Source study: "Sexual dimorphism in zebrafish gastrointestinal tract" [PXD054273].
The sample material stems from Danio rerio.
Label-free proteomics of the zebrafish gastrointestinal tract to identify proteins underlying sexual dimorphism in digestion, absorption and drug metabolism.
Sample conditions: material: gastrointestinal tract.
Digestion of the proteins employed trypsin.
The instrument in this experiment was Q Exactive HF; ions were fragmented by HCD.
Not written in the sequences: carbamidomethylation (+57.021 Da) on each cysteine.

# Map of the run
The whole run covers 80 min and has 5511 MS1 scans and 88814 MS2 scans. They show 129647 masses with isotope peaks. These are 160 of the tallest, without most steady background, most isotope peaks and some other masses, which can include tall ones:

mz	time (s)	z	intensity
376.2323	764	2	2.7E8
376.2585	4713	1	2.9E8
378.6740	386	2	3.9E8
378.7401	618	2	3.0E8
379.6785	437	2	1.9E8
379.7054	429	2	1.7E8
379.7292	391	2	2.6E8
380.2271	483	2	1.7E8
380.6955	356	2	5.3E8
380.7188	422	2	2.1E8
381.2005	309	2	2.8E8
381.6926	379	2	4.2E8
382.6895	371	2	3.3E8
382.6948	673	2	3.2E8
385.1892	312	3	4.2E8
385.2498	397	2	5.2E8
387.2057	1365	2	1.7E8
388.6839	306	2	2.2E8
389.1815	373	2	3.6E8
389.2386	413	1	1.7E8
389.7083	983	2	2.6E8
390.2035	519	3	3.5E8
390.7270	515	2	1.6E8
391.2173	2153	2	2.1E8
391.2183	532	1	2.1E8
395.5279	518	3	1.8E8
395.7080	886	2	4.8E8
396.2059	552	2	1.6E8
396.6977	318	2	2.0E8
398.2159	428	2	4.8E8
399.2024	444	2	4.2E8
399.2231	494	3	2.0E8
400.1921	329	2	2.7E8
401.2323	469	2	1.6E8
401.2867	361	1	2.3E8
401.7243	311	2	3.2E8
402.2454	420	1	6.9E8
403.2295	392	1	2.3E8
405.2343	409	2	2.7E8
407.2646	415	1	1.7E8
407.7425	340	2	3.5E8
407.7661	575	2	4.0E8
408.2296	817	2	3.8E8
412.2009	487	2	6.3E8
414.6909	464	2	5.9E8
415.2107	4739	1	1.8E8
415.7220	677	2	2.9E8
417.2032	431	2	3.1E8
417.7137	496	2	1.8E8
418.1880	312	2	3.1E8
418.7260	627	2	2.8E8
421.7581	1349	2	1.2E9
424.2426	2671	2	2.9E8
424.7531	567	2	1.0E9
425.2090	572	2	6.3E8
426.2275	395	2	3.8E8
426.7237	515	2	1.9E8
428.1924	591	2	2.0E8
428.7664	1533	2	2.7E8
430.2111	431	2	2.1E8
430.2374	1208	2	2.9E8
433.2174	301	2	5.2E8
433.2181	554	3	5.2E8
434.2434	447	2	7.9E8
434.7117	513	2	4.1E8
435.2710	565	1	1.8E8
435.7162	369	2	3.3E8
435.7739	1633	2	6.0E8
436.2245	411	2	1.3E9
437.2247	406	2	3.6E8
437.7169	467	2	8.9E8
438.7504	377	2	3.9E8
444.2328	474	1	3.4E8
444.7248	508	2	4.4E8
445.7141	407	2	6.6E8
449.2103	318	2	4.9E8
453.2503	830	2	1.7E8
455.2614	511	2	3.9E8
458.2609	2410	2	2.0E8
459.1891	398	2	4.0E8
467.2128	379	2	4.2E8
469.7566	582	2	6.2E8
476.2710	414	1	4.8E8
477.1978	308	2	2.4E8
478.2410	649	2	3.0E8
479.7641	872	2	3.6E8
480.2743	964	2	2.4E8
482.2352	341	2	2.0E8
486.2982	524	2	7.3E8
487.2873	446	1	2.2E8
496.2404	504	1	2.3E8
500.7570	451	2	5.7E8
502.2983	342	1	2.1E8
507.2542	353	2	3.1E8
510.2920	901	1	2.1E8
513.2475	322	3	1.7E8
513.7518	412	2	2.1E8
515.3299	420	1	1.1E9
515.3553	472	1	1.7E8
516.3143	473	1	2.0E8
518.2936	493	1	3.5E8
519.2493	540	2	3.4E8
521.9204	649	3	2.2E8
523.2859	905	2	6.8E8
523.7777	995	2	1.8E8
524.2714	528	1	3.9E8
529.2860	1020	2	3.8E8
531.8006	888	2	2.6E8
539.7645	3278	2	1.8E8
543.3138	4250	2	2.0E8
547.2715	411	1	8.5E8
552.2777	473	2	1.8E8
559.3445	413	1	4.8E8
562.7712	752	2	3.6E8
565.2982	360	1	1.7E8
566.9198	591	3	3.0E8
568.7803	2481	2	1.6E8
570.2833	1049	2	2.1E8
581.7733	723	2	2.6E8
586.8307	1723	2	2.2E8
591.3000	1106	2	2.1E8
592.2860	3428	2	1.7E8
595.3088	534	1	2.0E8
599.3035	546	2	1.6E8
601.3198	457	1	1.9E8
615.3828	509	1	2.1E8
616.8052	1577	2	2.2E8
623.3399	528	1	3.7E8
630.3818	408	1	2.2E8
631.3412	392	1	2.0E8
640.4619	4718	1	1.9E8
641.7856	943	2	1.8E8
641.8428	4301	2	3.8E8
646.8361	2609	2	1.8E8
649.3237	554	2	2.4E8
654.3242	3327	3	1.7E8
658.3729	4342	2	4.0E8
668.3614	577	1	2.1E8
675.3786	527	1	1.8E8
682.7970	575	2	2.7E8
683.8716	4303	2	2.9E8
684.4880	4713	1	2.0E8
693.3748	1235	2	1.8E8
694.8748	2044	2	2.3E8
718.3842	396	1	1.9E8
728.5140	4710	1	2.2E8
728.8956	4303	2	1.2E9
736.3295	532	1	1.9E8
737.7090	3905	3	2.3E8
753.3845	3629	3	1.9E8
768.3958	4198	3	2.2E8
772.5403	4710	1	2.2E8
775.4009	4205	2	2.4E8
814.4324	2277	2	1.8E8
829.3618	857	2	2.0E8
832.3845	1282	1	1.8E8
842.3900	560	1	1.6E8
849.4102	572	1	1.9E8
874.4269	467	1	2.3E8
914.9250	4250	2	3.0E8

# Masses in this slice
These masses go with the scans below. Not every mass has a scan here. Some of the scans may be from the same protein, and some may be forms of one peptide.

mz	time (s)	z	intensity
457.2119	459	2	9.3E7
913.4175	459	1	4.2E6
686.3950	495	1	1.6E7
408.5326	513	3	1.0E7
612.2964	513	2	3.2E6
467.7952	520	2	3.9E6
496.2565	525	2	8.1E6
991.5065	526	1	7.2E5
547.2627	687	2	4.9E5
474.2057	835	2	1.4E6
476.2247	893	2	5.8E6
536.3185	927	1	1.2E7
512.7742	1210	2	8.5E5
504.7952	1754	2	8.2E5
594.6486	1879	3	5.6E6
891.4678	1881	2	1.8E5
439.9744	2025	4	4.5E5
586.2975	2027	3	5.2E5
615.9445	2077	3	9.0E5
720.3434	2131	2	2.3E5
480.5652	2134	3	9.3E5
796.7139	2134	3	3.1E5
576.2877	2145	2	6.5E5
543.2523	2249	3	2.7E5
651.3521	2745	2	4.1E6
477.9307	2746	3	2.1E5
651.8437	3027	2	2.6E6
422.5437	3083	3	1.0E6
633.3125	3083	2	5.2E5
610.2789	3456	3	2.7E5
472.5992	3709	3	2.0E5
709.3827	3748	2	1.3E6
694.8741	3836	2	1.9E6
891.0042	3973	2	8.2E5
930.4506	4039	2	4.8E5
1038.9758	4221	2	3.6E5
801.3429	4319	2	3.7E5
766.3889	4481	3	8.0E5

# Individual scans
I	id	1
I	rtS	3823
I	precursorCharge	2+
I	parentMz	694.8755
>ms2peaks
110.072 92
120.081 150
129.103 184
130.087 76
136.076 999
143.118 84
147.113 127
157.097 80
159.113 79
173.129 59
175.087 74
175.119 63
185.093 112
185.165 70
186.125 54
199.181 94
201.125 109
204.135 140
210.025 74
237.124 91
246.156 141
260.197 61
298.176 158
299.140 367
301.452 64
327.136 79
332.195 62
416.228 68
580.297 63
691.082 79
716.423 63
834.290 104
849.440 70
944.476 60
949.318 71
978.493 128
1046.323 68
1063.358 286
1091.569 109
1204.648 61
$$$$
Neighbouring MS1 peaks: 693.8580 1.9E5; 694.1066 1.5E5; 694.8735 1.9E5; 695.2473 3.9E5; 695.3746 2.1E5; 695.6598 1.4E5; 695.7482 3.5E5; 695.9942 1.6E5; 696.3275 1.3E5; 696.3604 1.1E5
Putative IDs:
* SPLLEEQFLQGK | 0.99
Protein: Small ribosomal subunit protein eS8 (rps8, P62247)
Assigned peaks: immonium F at 120.081; y1-H2O at 129.103; y1-NH3 at 130.087; y1 at 147.113; a2 at 157.097; b2 at 185.093; y2-H2O at 186.125; y2 at 204.135; b3 at 298.176; y3 at 332.195; y7-H2O++ at 416.228; y7 at 849.440; b8 at 944.476; y8 at 978.493; y9 at 1091.569; y10 at 1204.648

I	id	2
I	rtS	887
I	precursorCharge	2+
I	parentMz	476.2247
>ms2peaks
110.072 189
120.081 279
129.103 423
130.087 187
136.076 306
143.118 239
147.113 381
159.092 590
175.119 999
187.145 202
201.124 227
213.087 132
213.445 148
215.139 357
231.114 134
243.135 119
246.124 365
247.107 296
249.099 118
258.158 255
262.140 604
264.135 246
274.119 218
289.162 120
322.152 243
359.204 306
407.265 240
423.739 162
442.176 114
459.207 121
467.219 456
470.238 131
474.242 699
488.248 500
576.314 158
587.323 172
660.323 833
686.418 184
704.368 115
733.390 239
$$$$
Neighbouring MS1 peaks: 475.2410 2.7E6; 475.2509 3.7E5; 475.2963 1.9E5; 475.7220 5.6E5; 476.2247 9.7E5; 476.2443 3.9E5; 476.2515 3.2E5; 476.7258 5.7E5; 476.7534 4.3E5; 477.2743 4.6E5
Putative IDs:
* QYWGQNR | 0.98
Protein: chymotrypsin (ctrl, Q66HW9)
Assigned peaks: immonium Y at 136.076; immonium W at 159.092; y1 at 175.119; a2 at 264.135; b2-H2O at 274.119; y2 at 289.162; y5-NH3++ at 322.152; prec-H2O++ at 467.219; y4 at 474.242; y5 at 660.323

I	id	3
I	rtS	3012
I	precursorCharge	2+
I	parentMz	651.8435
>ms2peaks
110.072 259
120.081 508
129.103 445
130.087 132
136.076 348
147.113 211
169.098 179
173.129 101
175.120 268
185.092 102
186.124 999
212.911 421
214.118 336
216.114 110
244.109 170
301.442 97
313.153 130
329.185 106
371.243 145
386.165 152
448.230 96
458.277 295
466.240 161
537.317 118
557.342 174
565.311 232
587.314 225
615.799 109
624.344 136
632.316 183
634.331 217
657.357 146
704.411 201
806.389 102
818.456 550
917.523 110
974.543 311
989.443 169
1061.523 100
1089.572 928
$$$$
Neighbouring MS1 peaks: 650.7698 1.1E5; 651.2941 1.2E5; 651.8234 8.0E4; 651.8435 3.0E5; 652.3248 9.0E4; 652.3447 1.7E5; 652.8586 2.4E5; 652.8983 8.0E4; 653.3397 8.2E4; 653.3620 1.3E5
Putative IDs:
* NVN[Deamidated]GVNFVSPVR | 0.99
Protein: Dipeptidyl peptidase 1 (ctsc, Q6P2V1)
Assigned peaks: immonium F at 120.081; y1 at 175.120; int SP at 185.092; a2 at 186.124; b2 at 214.118; y3 at 371.243; b4 at 386.165; y4 at 458.277; y5 at 557.342; y6 at 704.411; y7 at 818.456; y8 at 917.523; y9 at 974.543; y10 at 1089.572

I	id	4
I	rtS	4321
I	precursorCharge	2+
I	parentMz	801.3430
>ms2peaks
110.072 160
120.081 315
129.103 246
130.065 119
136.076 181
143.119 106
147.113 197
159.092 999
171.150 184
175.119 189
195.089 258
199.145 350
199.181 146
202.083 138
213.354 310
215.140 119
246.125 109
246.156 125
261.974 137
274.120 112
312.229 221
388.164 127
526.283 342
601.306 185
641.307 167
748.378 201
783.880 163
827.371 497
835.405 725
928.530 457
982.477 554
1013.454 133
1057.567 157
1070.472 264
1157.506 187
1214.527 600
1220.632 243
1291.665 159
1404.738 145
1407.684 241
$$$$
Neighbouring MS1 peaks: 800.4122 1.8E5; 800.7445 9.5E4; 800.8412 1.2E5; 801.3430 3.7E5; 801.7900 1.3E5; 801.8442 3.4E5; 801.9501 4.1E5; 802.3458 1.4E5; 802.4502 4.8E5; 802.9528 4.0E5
Putative IDs:
* NSWGSGWGEN[Deamidated]GFFR | 0.98
Protein: Dipeptidyl peptidase 1 (ctsc, Q6P2V1)
Assigned peaks: immonium F at 120.081; immonium W at 159.092; y1 at 175.119; b2 at 202.083; b3 at 388.164; y4 at 526.283; y5 at 641.307; y7 at 827.371; y8 at 1013.454; y9 at 1070.472; y10 at 1157.506; y11 at 1214.527

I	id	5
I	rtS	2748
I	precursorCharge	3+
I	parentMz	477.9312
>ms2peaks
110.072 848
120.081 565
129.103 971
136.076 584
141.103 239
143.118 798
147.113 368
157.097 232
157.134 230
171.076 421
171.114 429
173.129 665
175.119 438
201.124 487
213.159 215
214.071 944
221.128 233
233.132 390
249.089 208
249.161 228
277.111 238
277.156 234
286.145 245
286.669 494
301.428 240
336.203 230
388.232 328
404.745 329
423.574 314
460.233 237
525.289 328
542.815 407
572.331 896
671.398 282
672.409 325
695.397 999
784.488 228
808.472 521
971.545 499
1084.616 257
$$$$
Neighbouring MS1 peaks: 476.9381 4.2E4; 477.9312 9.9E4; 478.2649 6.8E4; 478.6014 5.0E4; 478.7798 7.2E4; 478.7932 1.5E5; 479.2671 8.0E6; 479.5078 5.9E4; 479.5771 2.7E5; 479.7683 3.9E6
Putative IDs:
* VTM[Oxidation]LYLGLHNVR | 0.99
Protein: Aspartate--tRNA ligase, cytoplasmic (dars1, A0AUR8)
Assigned peaks: immonium H at 110.072; immonium Y at 136.076; a2 at 173.129; y1 at 175.119; b2 at 201.124; y3 at 388.232; y7++ at 404.745; y4 at 525.289; y9++ at 542.815; y6 at 695.397; y7 at 808.472; y8 at 971.545; y9 at 1084.616

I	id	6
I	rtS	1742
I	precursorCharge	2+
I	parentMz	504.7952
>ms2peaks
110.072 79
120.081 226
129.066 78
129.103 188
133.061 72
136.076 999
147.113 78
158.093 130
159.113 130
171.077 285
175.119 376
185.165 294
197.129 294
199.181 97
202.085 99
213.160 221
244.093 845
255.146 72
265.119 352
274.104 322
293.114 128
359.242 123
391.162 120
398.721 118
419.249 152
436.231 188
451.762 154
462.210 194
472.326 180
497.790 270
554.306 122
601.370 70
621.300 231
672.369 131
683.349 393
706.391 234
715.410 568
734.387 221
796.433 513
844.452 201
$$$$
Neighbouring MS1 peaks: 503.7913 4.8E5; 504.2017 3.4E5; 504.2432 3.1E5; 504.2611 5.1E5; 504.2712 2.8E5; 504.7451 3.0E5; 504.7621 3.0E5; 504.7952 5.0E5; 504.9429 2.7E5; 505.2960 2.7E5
Putative IDs:
* VLIEELHR | 0.99
Protein: UDP-glucuronosyltransferase (ugt5a1, A0A8M1N8A6)
Assigned peaks: immonium H at 110.072; y1-NH3 at 158.093; y1 at 175.119; a2 at 185.165; b2 at 213.160; y6++ at 398.721; y4 at 554.306; y5 at 683.349; y6 at 796.433
Apparently also in the isolation window: YENELALR, 2+, precursor 504.26. Ions: b2 at 293.114; y3 at 359.242; y4 at 472.326; y5 at 601.370; y6 at 715.410; y7 at 844.452

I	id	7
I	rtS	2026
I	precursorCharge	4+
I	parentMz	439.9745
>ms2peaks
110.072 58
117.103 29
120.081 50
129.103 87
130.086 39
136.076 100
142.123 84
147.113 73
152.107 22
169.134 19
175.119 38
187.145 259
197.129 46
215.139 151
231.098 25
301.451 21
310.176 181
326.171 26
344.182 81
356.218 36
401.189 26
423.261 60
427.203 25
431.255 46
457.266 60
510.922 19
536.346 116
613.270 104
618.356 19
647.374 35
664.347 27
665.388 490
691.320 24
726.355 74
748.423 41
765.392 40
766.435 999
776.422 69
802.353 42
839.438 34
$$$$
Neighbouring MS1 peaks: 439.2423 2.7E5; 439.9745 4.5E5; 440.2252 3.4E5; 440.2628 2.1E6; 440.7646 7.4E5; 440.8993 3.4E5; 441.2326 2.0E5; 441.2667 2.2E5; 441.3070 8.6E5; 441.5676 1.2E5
Putative IDs:
* VQAGYHYVILGEHDR | 0.90
Protein: chymotrypsin (ctrl, Q66HW9)
Assigned peaks: immonium H at 110.072; immonium Y at 136.076; y1 at 175.119; b7-H2O++ at 401.189; y3 at 427.203; y5 at 613.270; y6 at 726.355; b7-NH3 at 802.353; y7 at 839.438
Apparently also in the isolation window: ITELLYK, 2+, precursor 440.26. Ions: y1 at 147.113; b2 at 215.139; y2 at 310.176; b3 at 344.182; y3 at 423.261; b4 at 457.266; y4 at 536.346; y5 at 665.388; y6 at 766.435

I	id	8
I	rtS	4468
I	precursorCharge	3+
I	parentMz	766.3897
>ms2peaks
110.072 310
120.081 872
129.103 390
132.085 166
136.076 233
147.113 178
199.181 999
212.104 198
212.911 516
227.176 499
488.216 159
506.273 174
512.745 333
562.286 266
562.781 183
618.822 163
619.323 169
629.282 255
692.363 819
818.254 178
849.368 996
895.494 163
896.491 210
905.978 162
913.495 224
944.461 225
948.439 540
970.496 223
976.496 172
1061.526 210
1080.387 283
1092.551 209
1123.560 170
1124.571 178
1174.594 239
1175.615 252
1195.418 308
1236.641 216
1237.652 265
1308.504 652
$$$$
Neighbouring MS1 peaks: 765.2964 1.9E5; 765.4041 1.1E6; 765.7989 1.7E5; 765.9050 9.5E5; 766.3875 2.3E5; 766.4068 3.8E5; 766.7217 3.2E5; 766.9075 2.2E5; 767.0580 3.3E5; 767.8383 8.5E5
Putative IDs:
* NPFELTNHAVLLVGYGQCHK | 0.90
Protein: Dipeptidyl peptidase 1 (ctsc, Q6P2V1)
Assigned peaks: immonium H at 110.072; immonium F at 120.081; y1-H2O at 129.103; immonium Y at 136.076; y1 at 147.113; int LL-CO at 199.181; b2 at 212.104; int LL at 227.176; b4 at 488.216; b9++ at 512.745; b10++ at 562.286; b11++ at 618.822; b11++ iso1 at 619.323; y5 at 629.282; y7 at 849.368; y8 at 948.439; y9 at 1061.526; b10 at 1123.560; b10 iso1 at 1124.571; y10 at 1174.594; b11 at 1236.641; b11 iso1 at 1237.652

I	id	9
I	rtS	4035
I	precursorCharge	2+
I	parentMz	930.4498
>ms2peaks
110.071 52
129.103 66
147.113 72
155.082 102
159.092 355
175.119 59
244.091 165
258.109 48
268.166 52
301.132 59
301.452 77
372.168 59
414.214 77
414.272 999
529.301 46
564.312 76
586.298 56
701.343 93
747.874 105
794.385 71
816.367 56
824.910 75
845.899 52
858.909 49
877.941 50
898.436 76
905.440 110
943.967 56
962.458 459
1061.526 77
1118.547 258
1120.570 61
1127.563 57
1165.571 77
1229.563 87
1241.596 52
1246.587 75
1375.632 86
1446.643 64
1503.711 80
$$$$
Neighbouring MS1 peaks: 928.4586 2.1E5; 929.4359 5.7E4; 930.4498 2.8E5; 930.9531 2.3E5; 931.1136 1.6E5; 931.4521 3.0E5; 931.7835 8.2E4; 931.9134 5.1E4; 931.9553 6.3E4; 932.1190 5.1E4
Putative IDs:
* IGWGAEQGVGGFGDDPGIK | 0.99
Protein: Immediate early response 3-interacting protein 1 (ier3ip1, Q4VBI2)
Assigned peaks: y1-H2O at 129.103; y1 at 147.113; int PG at 155.082; immonium W at 159.092; int EQ at 258.109; int PGI at 268.166; int GWG at 301.132; int GWGA at 372.168; b4 at 414.214; y4 at 414.272; y5 at 529.301; y7 at 701.343; b9 at 898.436; y9 at 905.440; y10 at 962.458; y11 at 1061.526; y12 at 1118.547; y13-NH3 at 1229.563; y13 at 1246.587; y14 at 1375.632; b15 at 1446.643; y16 at 1503.711

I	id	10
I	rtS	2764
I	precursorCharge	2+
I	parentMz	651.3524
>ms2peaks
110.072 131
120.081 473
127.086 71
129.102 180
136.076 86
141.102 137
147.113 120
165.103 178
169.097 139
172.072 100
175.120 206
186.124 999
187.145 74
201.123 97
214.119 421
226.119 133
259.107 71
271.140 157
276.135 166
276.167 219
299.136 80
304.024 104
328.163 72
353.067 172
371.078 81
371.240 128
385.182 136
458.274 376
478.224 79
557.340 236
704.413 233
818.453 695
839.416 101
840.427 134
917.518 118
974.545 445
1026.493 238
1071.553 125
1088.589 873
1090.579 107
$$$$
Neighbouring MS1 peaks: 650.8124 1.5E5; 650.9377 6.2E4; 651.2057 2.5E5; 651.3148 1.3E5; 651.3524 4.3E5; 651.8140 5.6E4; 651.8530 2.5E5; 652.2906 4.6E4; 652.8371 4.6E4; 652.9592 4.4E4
Compared with scan 3, the neutral mass is about 0.98 Da lighter. Recurring here: scan 3's y1, y3, y4, y5, y6, y7, y8 and y9. Moved by the same mass: scan 3's b4 to 385.182, y10 to 1088.589.
Putative IDs:
* NVNGVNFVSPVR | 0.99
Protein: Dipeptidyl peptidase 1 (ctsc, Q6P2V1)
Assigned peaks: immonium F at 120.081; int NG at 172.072; y1 at 175.120; a2 at 186.124; b2 at 214.119; int VNG at 271.140; b3 at 328.163; y3 at 371.240; b4 at 385.182; y4 at 458.274; y5 at 557.340; y6 at 704.413; y7 at 818.453; y8 at 917.518; y9 at 974.545; y10-NH3 at 1071.553; y10 at 1088.589

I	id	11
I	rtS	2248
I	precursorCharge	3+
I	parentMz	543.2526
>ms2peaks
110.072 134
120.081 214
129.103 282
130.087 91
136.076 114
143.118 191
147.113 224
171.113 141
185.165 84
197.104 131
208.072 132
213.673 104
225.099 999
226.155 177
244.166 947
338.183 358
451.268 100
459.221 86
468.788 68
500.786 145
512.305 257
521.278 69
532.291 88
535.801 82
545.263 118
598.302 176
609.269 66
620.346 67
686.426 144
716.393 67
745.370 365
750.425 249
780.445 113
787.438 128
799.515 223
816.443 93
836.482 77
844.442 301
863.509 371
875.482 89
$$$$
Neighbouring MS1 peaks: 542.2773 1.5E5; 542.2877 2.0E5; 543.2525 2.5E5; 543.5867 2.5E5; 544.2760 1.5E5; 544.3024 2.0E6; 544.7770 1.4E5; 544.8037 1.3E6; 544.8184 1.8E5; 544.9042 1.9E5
Putative IDs:
* VAADTSDCYLTFHK | 0.90
Protein: Cholesteryl ester transfer protein (cetp, Q5U3E2)
Assigned peaks: immonium H at 110.072; immonium F at 120.081; y1-H2O at 129.103; y1-NH3 at 130.087; immonium Y at 136.076; a2 at 143.118; y1 at 147.113; b2 at 171.113; y4 at 532.291; b6 at 545.263

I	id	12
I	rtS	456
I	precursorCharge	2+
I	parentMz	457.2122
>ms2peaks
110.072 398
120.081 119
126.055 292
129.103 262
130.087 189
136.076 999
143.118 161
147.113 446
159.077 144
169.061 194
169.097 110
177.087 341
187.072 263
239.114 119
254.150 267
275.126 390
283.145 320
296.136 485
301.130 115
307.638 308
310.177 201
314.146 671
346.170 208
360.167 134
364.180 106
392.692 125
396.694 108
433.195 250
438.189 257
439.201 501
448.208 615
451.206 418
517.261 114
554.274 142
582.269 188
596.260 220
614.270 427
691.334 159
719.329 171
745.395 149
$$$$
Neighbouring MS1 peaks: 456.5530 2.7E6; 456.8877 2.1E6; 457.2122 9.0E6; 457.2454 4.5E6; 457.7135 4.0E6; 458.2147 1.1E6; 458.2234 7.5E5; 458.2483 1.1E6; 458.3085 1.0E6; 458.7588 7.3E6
Putative IDs:
* EGIYHHTG | 0.99
Protein: Dipeptidyl peptidase 1 (ctsc, Q6P2V1)
Assigned peaks: immonium H at 110.072; immonium Y at 136.076; a2 at 159.077; b2-H2O at 169.061; y2 at 177.087; b2 at 187.072; int HT at 239.114; int HH at 275.126; y3-H2O at 296.136; int YH at 301.130; y5++ at 307.638; y3 at 314.146; b6-H2O++ at 360.167; y6++ at 364.180; y7++ at 392.692; y4-H2O at 433.195; int YHH at 438.189; prec-H2O++ at 448.208; y4 at 451.206; b5-H2O at 582.269; y5-H2O at 596.260; y5 at 614.270; b6-H2O at 719.329

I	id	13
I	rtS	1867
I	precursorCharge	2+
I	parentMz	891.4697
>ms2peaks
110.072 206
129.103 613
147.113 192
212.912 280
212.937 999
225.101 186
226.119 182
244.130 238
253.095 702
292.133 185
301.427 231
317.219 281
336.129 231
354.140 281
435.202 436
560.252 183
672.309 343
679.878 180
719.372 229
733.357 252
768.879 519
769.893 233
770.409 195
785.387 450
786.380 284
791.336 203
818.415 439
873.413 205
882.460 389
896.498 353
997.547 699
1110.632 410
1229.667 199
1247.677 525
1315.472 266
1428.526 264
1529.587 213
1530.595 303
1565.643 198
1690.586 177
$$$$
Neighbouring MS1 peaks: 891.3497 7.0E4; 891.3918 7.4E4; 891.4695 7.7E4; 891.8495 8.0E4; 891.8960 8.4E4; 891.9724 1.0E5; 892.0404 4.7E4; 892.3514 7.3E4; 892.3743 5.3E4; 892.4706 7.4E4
Putative IDs:
* SGVYQHLTGSALGGHAVK | 0.90
Protein: Cathepsin B (ctsbb, A4FUN3)
Assigned peaks: immonium H at 110.072; y1-H2O at 129.103; y1 at 147.113; b3-H2O at 226.119; b3 at 244.130; y3 at 317.219; b6 at 672.309; b15++ at 733.357; b16++ at 768.879; y15++ at 769.893; b7 at 785.387; b17++ at 818.415; prec-H2O++ at 882.460; y10 at 896.498; y11 at 997.547; y12 at 1110.632; y13-H2O at 1229.667; y13 at 1247.677

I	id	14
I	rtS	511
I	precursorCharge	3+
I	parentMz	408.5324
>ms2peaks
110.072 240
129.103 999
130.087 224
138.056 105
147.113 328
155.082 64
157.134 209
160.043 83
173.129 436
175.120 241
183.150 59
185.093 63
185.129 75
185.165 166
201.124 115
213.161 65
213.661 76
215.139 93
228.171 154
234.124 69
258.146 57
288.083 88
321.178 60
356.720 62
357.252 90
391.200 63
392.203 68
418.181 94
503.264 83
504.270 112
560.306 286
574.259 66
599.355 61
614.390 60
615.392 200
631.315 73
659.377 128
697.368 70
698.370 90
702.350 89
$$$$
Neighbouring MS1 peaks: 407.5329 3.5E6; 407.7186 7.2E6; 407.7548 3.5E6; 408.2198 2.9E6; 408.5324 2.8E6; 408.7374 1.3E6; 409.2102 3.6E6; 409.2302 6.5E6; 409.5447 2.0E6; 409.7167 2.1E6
Putative IDs:
* AM[Oxidation]HHNIDLEK | 0.90
Protein: Aspartate--tRNA ligase, cytoplasmic (dars1, A0AUR8)
Assigned peaks: immonium H at 110.072; y1-H2O at 129.103; y1-NH3 at 130.087; y1 at 147.113; b2-CH4SO at 155.082; y2-H2O at 258.146; b7++ at 418.181; y8++ at 503.264; y4 at 504.270

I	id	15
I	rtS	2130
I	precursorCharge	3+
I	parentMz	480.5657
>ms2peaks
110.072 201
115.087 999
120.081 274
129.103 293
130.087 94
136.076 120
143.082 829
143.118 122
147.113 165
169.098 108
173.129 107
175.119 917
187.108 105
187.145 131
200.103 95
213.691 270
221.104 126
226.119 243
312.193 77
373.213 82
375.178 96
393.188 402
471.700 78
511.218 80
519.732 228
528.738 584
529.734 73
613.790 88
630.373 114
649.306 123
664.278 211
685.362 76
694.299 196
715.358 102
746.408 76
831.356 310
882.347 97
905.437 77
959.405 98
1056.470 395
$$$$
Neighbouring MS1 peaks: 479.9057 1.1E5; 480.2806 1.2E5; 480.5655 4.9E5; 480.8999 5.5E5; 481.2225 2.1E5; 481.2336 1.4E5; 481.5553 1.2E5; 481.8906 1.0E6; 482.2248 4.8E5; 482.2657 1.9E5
Putative IDs:
* AAAGLPQHWDW[Dioxidation]R | 0.90
Protein: a variant or close relative of Dipeptidyl peptidase 1 (ctsc, Q6P2V1)
Assigned peaks: immonium H at 110.072; a2 at 115.087; b2 at 143.082; y1 at 175.119; int AAG at 200.103; int PQ at 226.119; y2-H2O at 375.178; y2 at 393.188; y6-NH3++ at 471.700; y7-H2O++ at 519.732; y7++ at 528.738; y9++ at 613.790; y10++ at 649.306; y4 at 694.299; b8 at 746.408; y5 at 831.356; y6 at 959.405; y7 at 1056.470

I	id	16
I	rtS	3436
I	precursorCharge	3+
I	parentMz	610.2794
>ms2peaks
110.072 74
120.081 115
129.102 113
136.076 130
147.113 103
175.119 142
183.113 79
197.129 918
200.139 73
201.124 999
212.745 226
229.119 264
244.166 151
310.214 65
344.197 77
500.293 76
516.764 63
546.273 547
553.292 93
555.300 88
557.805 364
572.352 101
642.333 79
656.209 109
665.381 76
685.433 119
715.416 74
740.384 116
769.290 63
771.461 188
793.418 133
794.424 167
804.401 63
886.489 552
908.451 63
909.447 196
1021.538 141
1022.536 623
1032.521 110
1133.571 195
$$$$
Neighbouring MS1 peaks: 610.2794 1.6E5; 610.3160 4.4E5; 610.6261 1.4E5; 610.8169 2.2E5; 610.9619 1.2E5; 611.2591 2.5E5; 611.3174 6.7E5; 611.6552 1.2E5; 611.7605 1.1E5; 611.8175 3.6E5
Putative IDs:
* GHDECGIESEMVAGLPK | 0.90
Protein: Cathepsin B (ctsbb, A4FUN3)
Assigned peaks: immonium H at 110.072; y1-H2O at 129.102; y1 at 147.113; y2 at 244.166; b6 at 656.209; y7 at 715.416; b7 at 769.290

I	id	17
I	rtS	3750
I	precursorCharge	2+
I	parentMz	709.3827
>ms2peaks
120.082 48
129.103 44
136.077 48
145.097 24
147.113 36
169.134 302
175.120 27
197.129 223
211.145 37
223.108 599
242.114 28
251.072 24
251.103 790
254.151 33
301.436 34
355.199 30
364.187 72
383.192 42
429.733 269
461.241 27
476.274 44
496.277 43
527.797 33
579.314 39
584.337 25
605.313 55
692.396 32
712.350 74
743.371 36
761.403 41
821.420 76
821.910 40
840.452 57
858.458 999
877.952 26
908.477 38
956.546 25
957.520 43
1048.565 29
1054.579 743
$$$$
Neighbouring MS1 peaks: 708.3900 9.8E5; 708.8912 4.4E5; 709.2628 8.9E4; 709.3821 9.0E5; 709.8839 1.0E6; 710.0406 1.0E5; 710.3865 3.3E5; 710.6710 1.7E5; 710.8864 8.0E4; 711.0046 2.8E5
Putative IDs:
* SYIPVPGVELTDK | 0.99
Protein: UDP-glucuronosyltransferase (ugt5a1, A0A8M1N8A6)
Assigned peaks: y1-H2O at 129.103; immonium Y at 136.077; y1 at 147.113; int PV-CO at 169.134; int PV at 197.129; int IP at 211.145; a2 at 223.108; b2 at 251.103; int VPG at 254.151; b3 at 364.187; int PGVE at 383.192; y8++ at 429.733; b4 at 461.241; y4 at 476.274; int PGVEL at 496.277; y10++ at 527.797; int PVPGVE at 579.314; y11++ at 584.337; y5 at 605.313; y7 at 761.403; y8-H2O at 840.452; y8 at 858.458; y9 at 957.520; y10 at 1054.579

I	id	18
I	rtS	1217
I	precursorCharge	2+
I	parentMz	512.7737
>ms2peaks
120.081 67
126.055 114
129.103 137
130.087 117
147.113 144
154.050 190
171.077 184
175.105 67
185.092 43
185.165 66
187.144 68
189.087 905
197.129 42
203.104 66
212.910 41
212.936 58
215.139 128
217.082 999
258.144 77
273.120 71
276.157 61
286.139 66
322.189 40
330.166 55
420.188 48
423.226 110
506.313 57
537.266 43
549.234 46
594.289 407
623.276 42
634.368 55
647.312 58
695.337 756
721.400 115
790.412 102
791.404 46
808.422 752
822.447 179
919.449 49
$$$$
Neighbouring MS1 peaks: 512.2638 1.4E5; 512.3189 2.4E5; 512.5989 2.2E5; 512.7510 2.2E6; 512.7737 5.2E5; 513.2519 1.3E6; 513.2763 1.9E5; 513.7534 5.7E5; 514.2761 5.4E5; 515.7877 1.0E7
Putative IDs:
* TTTSQAIFR | 0.90
Protein: Aspartate--tRNA ligase, cytoplasmic (dars1, A0AUR8)
Assigned peaks: immonium F at 120.081; a2 at 175.105; b2-H2O at 185.092; b2 at 203.104; a3 at 276.157; b3-H2O at 286.139; y2 at 322.189; y4 at 506.313; y5 at 634.368; y6 at 721.400; y7 at 822.447
Apparently also in the isolation window: SELTGNFEK, 2+, precursor 512.75. Ions: y1 at 147.113; b2 at 217.082; b3 at 330.166; y3 at 423.226; y4 at 537.266; y5 at 594.289; y6 at 695.337; y7 at 808.422

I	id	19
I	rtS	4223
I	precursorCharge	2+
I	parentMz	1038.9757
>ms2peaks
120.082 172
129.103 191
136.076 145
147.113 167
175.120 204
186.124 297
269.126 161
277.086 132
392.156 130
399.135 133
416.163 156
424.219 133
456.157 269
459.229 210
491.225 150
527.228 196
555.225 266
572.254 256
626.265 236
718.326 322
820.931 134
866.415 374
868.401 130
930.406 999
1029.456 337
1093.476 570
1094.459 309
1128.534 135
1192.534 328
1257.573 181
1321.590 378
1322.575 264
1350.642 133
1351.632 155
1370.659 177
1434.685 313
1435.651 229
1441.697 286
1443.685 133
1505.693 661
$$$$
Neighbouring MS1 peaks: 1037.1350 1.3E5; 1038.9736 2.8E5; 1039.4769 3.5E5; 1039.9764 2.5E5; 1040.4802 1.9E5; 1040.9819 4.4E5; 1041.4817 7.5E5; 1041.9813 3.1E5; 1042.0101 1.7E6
Putative IDs:
* NGPM[Oxidation]GVALEVYPDFM[Oxidation]NYK | 0.99
Protein: Dipeptidyl peptidase 1 (ctsc, Q6P2V1)
Assigned peaks: immonium F at 120.082; y1-H2O at 129.103; immonium Y at 136.076; y1 at 147.113; b3 at 269.126; b4-NH3 at 399.135; b4 at 416.163; y3 at 424.219; b5-NH3 at 456.157; b6-NH3 at 555.225; b6 at 572.254; b7-NH3 at 626.265; y5 at 718.326; y7-CH4SO at 866.415; b9-NH3 at 868.401; y7 at 930.406; y8 at 1093.476; y9 at 1192.534; y10 at 1321.590; y11 at 1434.685; y12 at 1505.693

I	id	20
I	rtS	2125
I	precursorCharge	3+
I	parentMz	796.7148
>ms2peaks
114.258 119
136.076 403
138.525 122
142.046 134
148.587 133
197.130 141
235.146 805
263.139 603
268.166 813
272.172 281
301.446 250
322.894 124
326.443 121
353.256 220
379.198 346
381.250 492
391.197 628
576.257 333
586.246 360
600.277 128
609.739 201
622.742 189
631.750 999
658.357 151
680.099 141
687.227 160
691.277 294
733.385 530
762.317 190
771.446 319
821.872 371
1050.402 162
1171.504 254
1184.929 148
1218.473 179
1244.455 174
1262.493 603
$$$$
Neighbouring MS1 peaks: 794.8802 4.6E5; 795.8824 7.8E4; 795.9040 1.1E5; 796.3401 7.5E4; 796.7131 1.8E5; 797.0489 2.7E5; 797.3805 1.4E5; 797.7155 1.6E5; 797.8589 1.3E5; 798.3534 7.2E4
Putative IDs: unknown

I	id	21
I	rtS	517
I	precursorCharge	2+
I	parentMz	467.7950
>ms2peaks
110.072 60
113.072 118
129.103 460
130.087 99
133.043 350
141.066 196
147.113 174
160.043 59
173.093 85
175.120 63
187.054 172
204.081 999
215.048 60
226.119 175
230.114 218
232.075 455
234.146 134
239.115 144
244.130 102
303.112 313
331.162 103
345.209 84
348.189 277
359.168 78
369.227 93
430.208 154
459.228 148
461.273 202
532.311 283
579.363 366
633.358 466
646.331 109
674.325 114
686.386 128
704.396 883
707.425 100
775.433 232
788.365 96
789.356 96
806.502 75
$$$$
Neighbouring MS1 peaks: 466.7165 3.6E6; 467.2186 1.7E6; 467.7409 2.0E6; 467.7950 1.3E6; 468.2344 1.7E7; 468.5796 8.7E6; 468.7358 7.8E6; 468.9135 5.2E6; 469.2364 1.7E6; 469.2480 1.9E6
Putative IDs:
* KVQPIPPR | 0.90
Protein: Dipeptidyl peptidase 1 (ctsc, Q6P2V1)
Assigned peaks: y1 at 175.120; y3 at 369.227; y5 at 579.363; y6 at 707.425

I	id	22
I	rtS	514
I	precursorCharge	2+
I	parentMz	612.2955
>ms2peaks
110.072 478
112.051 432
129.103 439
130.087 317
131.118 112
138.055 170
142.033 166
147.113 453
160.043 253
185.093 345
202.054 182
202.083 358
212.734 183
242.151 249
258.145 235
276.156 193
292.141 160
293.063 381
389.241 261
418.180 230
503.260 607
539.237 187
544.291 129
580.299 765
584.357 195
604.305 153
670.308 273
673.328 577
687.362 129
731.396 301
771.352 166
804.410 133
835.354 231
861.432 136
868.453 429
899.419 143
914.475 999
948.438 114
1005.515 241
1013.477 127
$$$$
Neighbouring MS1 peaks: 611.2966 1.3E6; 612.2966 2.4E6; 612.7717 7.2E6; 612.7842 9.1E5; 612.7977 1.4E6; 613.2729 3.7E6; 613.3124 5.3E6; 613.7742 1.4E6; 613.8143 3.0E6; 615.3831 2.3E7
The same neutral mass as scan 14, in a different charge state and at about the same time. Shared peaks include that scan's b7++, y1 and y8++.
Putative IDs:
* AM[Oxidation]HHNIDLEK | 0.99
Protein: Aspartate--tRNA ligase, cytoplasmic (dars1, A0AUR8)
Assigned peaks: immonium H at 110.072; y1-H2O at 129.103; y1-NH3 at 130.087; y1 at 147.113; y2-H2O at 258.145; y2 at 276.156; b3-CH4SO at 292.141; y3 at 389.241; b7++ at 418.180; y8++ at 503.260; prec-CH4SO++ at 580.299; y6 at 731.396; b7-CH4SO at 771.352; b7 at 835.354; y7 at 868.453; b8 at 948.438; y8 at 1005.515; b9-CH4SO at 1013.477

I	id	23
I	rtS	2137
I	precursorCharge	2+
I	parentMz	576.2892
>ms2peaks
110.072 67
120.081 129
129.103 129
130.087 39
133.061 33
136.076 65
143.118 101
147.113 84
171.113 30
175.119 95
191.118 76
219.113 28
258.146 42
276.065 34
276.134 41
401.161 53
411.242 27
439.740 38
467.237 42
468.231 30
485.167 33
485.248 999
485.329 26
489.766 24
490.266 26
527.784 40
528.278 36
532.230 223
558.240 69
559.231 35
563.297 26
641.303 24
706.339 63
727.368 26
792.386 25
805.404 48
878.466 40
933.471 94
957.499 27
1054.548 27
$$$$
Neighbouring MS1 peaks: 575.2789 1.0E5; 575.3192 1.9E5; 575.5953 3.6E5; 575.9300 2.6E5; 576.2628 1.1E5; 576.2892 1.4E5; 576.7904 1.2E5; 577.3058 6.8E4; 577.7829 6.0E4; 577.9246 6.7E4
Putative IDs:
* AFGAVESISDR | 0.99
Protein: Cathepsin B (ctsbb, A4FUN3)
Assigned peaks: immonium F at 120.081; y1 at 175.119; a2 at 191.118; b2 at 219.113; b3 at 276.134; y9++ at 467.237; y4 at 490.266; y6 at 706.339; y7 at 805.404; y9 at 933.471

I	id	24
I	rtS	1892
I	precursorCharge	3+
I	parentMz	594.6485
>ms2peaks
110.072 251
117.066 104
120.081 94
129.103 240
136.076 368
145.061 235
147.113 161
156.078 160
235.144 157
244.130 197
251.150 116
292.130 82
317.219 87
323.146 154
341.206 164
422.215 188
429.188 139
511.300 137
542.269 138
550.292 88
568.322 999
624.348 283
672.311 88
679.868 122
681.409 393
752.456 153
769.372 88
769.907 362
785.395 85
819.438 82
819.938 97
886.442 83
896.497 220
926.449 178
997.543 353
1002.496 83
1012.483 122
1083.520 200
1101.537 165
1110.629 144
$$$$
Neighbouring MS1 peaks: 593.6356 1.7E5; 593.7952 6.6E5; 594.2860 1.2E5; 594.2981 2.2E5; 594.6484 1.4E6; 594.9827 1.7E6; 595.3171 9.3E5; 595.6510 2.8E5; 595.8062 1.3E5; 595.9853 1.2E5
The same neutral mass as scan 13, at another charge and at about the same time. Shared peaks include scan 13's b6, b7, y1, y3, y10, y11, y12 and y15++.
Putative IDs:
* SGVYQHLTGSALGGHAVK | 0.99
Protein: Cathepsin B (ctsbb, A4FUN3)
Assigned peaks: immonium H at 110.072; a2 at 117.066; y1-H2O at 129.103; immonium Y at 136.076; b2 at 145.061; y1 at 147.113; b3 at 244.130; int HL at 251.150; int YQ at 292.130; y3 at 317.219; int GGHA at 323.146; y7++ at 341.206; int YQH at 429.188; y5 at 511.300; b11-H2O++ at 542.269; y6 at 568.322; y13++ at 624.348; b6 at 672.311; y14-NH3++ at 679.868; y7 at 681.409; y15++ at 769.907; b7 at 785.395; y16++ at 819.438; y16++ iso1 at 819.938; b8 at 886.442; y10 at 896.497; y11 at 997.543; b10-H2O at 1012.483; b11-H2O at 1083.520; b11 at 1101.537; y12 at 1110.629

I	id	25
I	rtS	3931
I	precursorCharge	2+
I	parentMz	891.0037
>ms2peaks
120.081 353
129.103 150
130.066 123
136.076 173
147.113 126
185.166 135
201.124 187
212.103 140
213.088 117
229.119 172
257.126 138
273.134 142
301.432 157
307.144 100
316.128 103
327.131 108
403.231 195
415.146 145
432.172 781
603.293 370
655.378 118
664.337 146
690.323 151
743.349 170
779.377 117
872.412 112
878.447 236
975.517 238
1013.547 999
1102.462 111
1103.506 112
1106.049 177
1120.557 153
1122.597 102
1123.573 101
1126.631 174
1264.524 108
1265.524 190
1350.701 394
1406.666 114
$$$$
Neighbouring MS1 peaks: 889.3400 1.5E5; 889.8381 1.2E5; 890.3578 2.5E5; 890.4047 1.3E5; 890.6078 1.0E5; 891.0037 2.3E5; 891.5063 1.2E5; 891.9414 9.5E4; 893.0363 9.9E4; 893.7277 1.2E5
Putative IDs:
* ILQQTALPLLSPAQCK | 0.90
Protein: chymotrypsin (ctrl, Q66HW9)
Assigned peaks: y1-H2O at 129.103; y1 at 147.113; y2 at 307.144; y5 at 603.293; b6 at 655.378; y6 at 690.323; y9 at 1013.547; y10 at 1126.631

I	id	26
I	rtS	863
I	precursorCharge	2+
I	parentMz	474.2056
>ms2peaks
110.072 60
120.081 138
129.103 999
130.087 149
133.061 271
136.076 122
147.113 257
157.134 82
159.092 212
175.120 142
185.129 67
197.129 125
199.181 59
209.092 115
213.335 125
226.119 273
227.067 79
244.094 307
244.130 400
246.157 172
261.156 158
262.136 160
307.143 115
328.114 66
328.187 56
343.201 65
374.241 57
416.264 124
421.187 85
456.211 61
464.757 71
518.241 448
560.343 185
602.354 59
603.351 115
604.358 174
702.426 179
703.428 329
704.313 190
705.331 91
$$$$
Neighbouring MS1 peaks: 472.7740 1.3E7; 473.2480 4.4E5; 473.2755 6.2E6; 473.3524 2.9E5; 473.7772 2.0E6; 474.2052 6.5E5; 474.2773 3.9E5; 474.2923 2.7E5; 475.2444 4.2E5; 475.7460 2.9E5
Putative IDs:
* DQWPNCK | 0.99
Protein: Cathepsin B (ctsbb, A4FUN3)
Assigned peaks: y1-H2O at 129.103; y1-NH3 at 130.087; y1 at 147.113; immonium W at 159.092; b2-NH3 at 227.067; b2 at 244.094; y2 at 307.143; y3 at 421.187; y4 at 518.241

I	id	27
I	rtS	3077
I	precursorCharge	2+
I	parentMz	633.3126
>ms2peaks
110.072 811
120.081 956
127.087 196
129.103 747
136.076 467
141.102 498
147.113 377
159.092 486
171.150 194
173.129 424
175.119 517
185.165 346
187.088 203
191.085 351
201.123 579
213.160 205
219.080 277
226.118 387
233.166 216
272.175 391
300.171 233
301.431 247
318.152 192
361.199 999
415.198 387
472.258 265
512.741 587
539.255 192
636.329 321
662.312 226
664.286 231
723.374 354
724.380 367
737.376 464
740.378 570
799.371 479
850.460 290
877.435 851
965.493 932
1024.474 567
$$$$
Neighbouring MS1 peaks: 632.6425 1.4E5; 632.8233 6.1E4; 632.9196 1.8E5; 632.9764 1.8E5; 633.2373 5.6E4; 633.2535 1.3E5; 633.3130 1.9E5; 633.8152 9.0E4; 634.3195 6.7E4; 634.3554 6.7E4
Putative IDs:
* AGLPQHWDWR | 0.99
Protein: a variant or close relative of Dipeptidyl peptidase 1 (ctsc, Q6P2V1)
Assigned peaks: immonium H at 110.072; immonium W at 159.092; y1 at 175.119; y2 at 361.199; y7++ at 512.741; y4 at 662.312; int PQHWD at 664.286; y5 at 799.371; y7 at 1024.474

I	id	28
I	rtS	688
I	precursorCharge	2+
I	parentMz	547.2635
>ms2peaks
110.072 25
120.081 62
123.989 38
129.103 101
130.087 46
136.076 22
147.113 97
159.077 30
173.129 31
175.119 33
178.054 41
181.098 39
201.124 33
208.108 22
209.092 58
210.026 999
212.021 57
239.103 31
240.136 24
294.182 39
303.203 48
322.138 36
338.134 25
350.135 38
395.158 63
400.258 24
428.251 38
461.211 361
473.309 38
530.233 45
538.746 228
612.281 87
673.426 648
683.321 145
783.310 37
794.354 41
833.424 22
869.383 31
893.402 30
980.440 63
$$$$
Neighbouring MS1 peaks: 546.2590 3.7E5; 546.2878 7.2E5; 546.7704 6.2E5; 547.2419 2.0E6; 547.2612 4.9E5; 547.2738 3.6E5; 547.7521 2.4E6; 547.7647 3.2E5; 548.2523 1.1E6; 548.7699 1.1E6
Putative IDs:
* ISDTQECIK | 0.55
Protein: Complement C3 (c3a.5, A0A8M3ALC4), if the peptide is right
Assigned peaks: y1-H2O at 129.103; y1-NH3 at 130.087; y1 at 147.113; a2 at 173.129; b2 at 201.124; prec-NH3++ at 538.746; y7 at 893.402; y8 at 980.440

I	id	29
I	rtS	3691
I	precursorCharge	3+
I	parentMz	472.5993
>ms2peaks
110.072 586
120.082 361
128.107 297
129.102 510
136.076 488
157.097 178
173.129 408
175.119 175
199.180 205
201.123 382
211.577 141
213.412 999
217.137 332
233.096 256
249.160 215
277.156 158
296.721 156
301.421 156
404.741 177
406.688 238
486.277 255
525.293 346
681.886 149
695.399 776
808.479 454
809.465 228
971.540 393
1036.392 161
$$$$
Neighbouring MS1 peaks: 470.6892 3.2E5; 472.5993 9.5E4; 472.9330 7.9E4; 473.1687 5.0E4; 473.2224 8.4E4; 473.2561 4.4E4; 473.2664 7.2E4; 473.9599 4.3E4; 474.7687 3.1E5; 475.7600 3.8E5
Against scan 5, the neutral mass is about 16.00 Da lighter. Shared peaks include scan 5's b2, y1, y4, y6, y7, y7++ and y8.
Putative IDs:
* VTMLYLGLHNVR | 0.99
Protein: Aspartate--tRNA ligase, cytoplasmic (dars1, A0AUR8)
Assigned peaks: immonium H at 110.072; immonium Y at 136.076; a2 at 173.129; y1 at 175.119; b2 at 201.123; int TM at 233.096; int LY-CO at 249.160; int LY at 277.156; y7++ at 404.741; y8++ at 486.277; y4 at 525.293; y6 at 695.399; y7 at 808.479; y8 at 971.540

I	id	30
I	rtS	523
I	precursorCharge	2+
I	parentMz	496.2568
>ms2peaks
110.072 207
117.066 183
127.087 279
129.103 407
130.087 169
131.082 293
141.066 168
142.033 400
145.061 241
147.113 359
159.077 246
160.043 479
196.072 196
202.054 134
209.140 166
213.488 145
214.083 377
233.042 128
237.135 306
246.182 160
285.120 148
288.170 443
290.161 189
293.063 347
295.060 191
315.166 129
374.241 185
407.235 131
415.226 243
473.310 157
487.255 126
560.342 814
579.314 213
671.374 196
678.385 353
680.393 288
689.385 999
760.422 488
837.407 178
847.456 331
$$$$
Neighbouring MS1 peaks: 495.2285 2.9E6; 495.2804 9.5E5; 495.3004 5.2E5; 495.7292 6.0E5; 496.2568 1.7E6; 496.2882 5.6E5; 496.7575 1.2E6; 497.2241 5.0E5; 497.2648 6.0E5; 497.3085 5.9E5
Putative IDs:
* GSSAESVQVK | 0.99
Protein: chymotrypsin (ctrl, Q66HW9)
Assigned peaks: a2 at 117.066; y1-H2O at 129.103; y1-NH3 at 130.087; int SA-CO at 131.082; int SA-H2O at 141.066; b2 at 145.061; y1 at 147.113; int SA at 159.077; b3-H2O at 214.083; y2 at 246.182; b4-H2O at 285.120; int SVQ at 315.166; y3 at 374.241; y8-H2O++ at 415.226; y4 at 473.310; prec-H2O++ at 487.255; y5 at 560.342; y6-H2O at 671.374; y6 at 689.385; y7 at 760.422; y8 at 847.456

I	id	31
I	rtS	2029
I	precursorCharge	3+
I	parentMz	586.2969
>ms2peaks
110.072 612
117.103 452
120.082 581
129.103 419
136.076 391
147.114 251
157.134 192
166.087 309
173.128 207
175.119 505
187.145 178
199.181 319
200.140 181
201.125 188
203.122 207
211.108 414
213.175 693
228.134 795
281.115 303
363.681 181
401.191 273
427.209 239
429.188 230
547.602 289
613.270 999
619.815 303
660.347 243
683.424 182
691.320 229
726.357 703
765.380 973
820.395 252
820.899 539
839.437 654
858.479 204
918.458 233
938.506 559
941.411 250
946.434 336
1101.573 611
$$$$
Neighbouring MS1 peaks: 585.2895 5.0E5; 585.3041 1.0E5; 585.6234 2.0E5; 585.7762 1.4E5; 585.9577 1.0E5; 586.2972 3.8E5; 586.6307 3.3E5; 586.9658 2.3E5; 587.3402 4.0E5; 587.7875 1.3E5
The same neutral mass as scan 7, in a different charge state and at about the same time. Recurring here: scan 7's y1, y3, y5, y6 and y7.
Putative IDs:
* VQAGYHYVILGEHDR | 0.99
Protein: chymotrypsin (ctrl, Q66HW9)
Assigned peaks: immonium H at 110.072; immonium Y at 136.076; y1 at 175.119; a2 at 200.140; b2-NH3 at 211.108; b2 at 228.134; y6++ at 363.681; b7-H2O++ at 401.191; y3 at 427.209; int AGYH at 429.188; y5 at 613.270; y10++ at 619.815; y6 at 726.357; y13++ at 765.380; y14-H2O++ at 820.395; y14-NH3++ at 820.899; y7 at 839.437; b8 at 918.458; y8 at 938.506; y9 at 1101.573

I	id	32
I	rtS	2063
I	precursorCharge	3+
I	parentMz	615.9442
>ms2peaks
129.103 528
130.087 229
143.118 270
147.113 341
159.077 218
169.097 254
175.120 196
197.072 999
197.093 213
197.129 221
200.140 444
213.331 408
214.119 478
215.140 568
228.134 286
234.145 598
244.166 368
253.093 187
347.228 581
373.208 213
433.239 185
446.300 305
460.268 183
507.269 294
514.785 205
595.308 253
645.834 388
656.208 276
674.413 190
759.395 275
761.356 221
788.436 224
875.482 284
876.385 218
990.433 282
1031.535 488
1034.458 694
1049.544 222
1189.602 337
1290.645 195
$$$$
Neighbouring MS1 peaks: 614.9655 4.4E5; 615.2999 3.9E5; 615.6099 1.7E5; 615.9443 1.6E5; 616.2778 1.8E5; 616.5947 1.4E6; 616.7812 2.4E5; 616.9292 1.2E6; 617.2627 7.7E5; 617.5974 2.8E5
Putative IDs:
* GHDECGIESEM[Oxidation]VAGLPK as its M+1 isotope | 0.45
Protein: Cathepsin B (ctsbb, A4FUN3), if the peptide is right
Assigned peaks: y1-H2O at 129.103; y1-NH3 at 130.087; y1 at 147.113; y2 at 244.166; y11++ at 595.308; b6 at 656.208; y11 at 1189.602

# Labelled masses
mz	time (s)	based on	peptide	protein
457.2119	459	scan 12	EGIYHHTG	ctsc
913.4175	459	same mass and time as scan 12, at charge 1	EGIYHHTG	ctsc
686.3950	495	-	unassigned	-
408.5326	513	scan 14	AM[Oxidation]HHNIDLEK	dars1
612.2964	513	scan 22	AM[Oxidation]HHNIDLEK	dars1
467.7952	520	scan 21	KVQPIPPR	ctsc
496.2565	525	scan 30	GSSAESVQVK	ctrl
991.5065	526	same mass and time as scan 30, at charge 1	GSSAESVQVK	ctrl
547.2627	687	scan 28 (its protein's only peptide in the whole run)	ISDTQECIK (uncertain)	c3a.5, if the peptide is right (rests on one peptide)
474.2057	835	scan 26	DQWPNCK	ctsbb
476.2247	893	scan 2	QYWGQNR	ctrl
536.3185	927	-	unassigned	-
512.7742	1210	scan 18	TTTSQAIFR	dars1
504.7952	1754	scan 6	VLIEELHR	ugt5a1
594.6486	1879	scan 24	SGVYQHLTGSALGGHAVK	ctsbb
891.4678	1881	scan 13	SGVYQHLTGSALGGHAVK	ctsbb
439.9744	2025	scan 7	VQAGYHYVILGEHDR	ctrl
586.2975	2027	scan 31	VQAGYHYVILGEHDR	ctrl
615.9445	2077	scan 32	GHDECGIESEM[Oxidation]VAGLPK as its M+1 isotope (only a guess)	ctsbb, if the peptide is right
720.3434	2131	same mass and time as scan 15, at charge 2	AAAGLPQHWDW[Dioxidation]R	a variant or close relative of ctsc
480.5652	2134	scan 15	AAAGLPQHWDW[Dioxidation]R	a variant or close relative of ctsc
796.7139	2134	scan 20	unassigned	-
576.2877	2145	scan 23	AFGAVESISDR	ctsbb
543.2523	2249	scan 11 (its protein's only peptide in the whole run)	VAADTSDCYLTFHK	cetp (rests on one peptide)
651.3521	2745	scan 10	NVNGVNFVSPVR	ctsc
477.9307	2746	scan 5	VTM[Oxidation]LYLGLHNVR	dars1
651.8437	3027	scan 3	NVN[Deamidated]GVNFVSPVR	ctsc
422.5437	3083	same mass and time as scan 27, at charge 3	AGLPQHWDWR	a variant or close relative of ctsc
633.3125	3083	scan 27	AGLPQHWDWR	a variant or close relative of ctsc
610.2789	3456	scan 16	GHDECGIESEMVAGLPK	ctsbb
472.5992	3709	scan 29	VTMLYLGLHNVR	dars1
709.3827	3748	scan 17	SYIPVPGVELTDK	ugt5a1
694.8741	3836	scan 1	SPLLEEQFLQGK	rps8
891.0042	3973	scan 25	ILQQTALPLLSPAQCK	ctrl
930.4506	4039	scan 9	IGWGAEQGVGGFGDDPGIK	ier3ip1
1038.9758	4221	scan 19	NGPM[Oxidation]GVALEVYPDFM[Oxidation]NYK	ctsc
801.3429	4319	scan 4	NSWGSGWGEN[Deamidated]GFFR	ctsc
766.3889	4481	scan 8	NPFELTNHAVLLVGYGQCHK	ctsc

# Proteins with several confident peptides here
- Scans 2, 7, 25, 30 and 31: 4 peptides of chymotrypsin (ctrl, Q66HW9). These scans cover residues 76-100 and 169-191 of its 261 residues.
- Scans 3, 4, 8, 10, 12, 15, 19, 21 and 27: 8 peptides of Dipeptidyl peptidase 1 (ctsc, Q6P2V1) or of its close relatives.
- Scans 5, 14, 18, 22 and 29: 3 peptides of Aspartate--tRNA ligase, cytoplasmic (dars1, A0AUR8). These scans cover residues 219-227, 472-481 and 506-517 of its 531 residues.
- Scans 6 and 17: 2 peptides of UDP-glucuronosyltransferase (ugt5a1, A0A8M1N8A6). These scans cover residues 39-46 and 190-202 of its 525 residues.
- Scans 13, 16, 23, 24 and 26: 4 peptides of Cathepsin B (ctsbb, A4FUN3). These scans cover residues 83-89, 105-115, 258-275 and 309-325 of its 326 residues. Scan 32 may belong here too.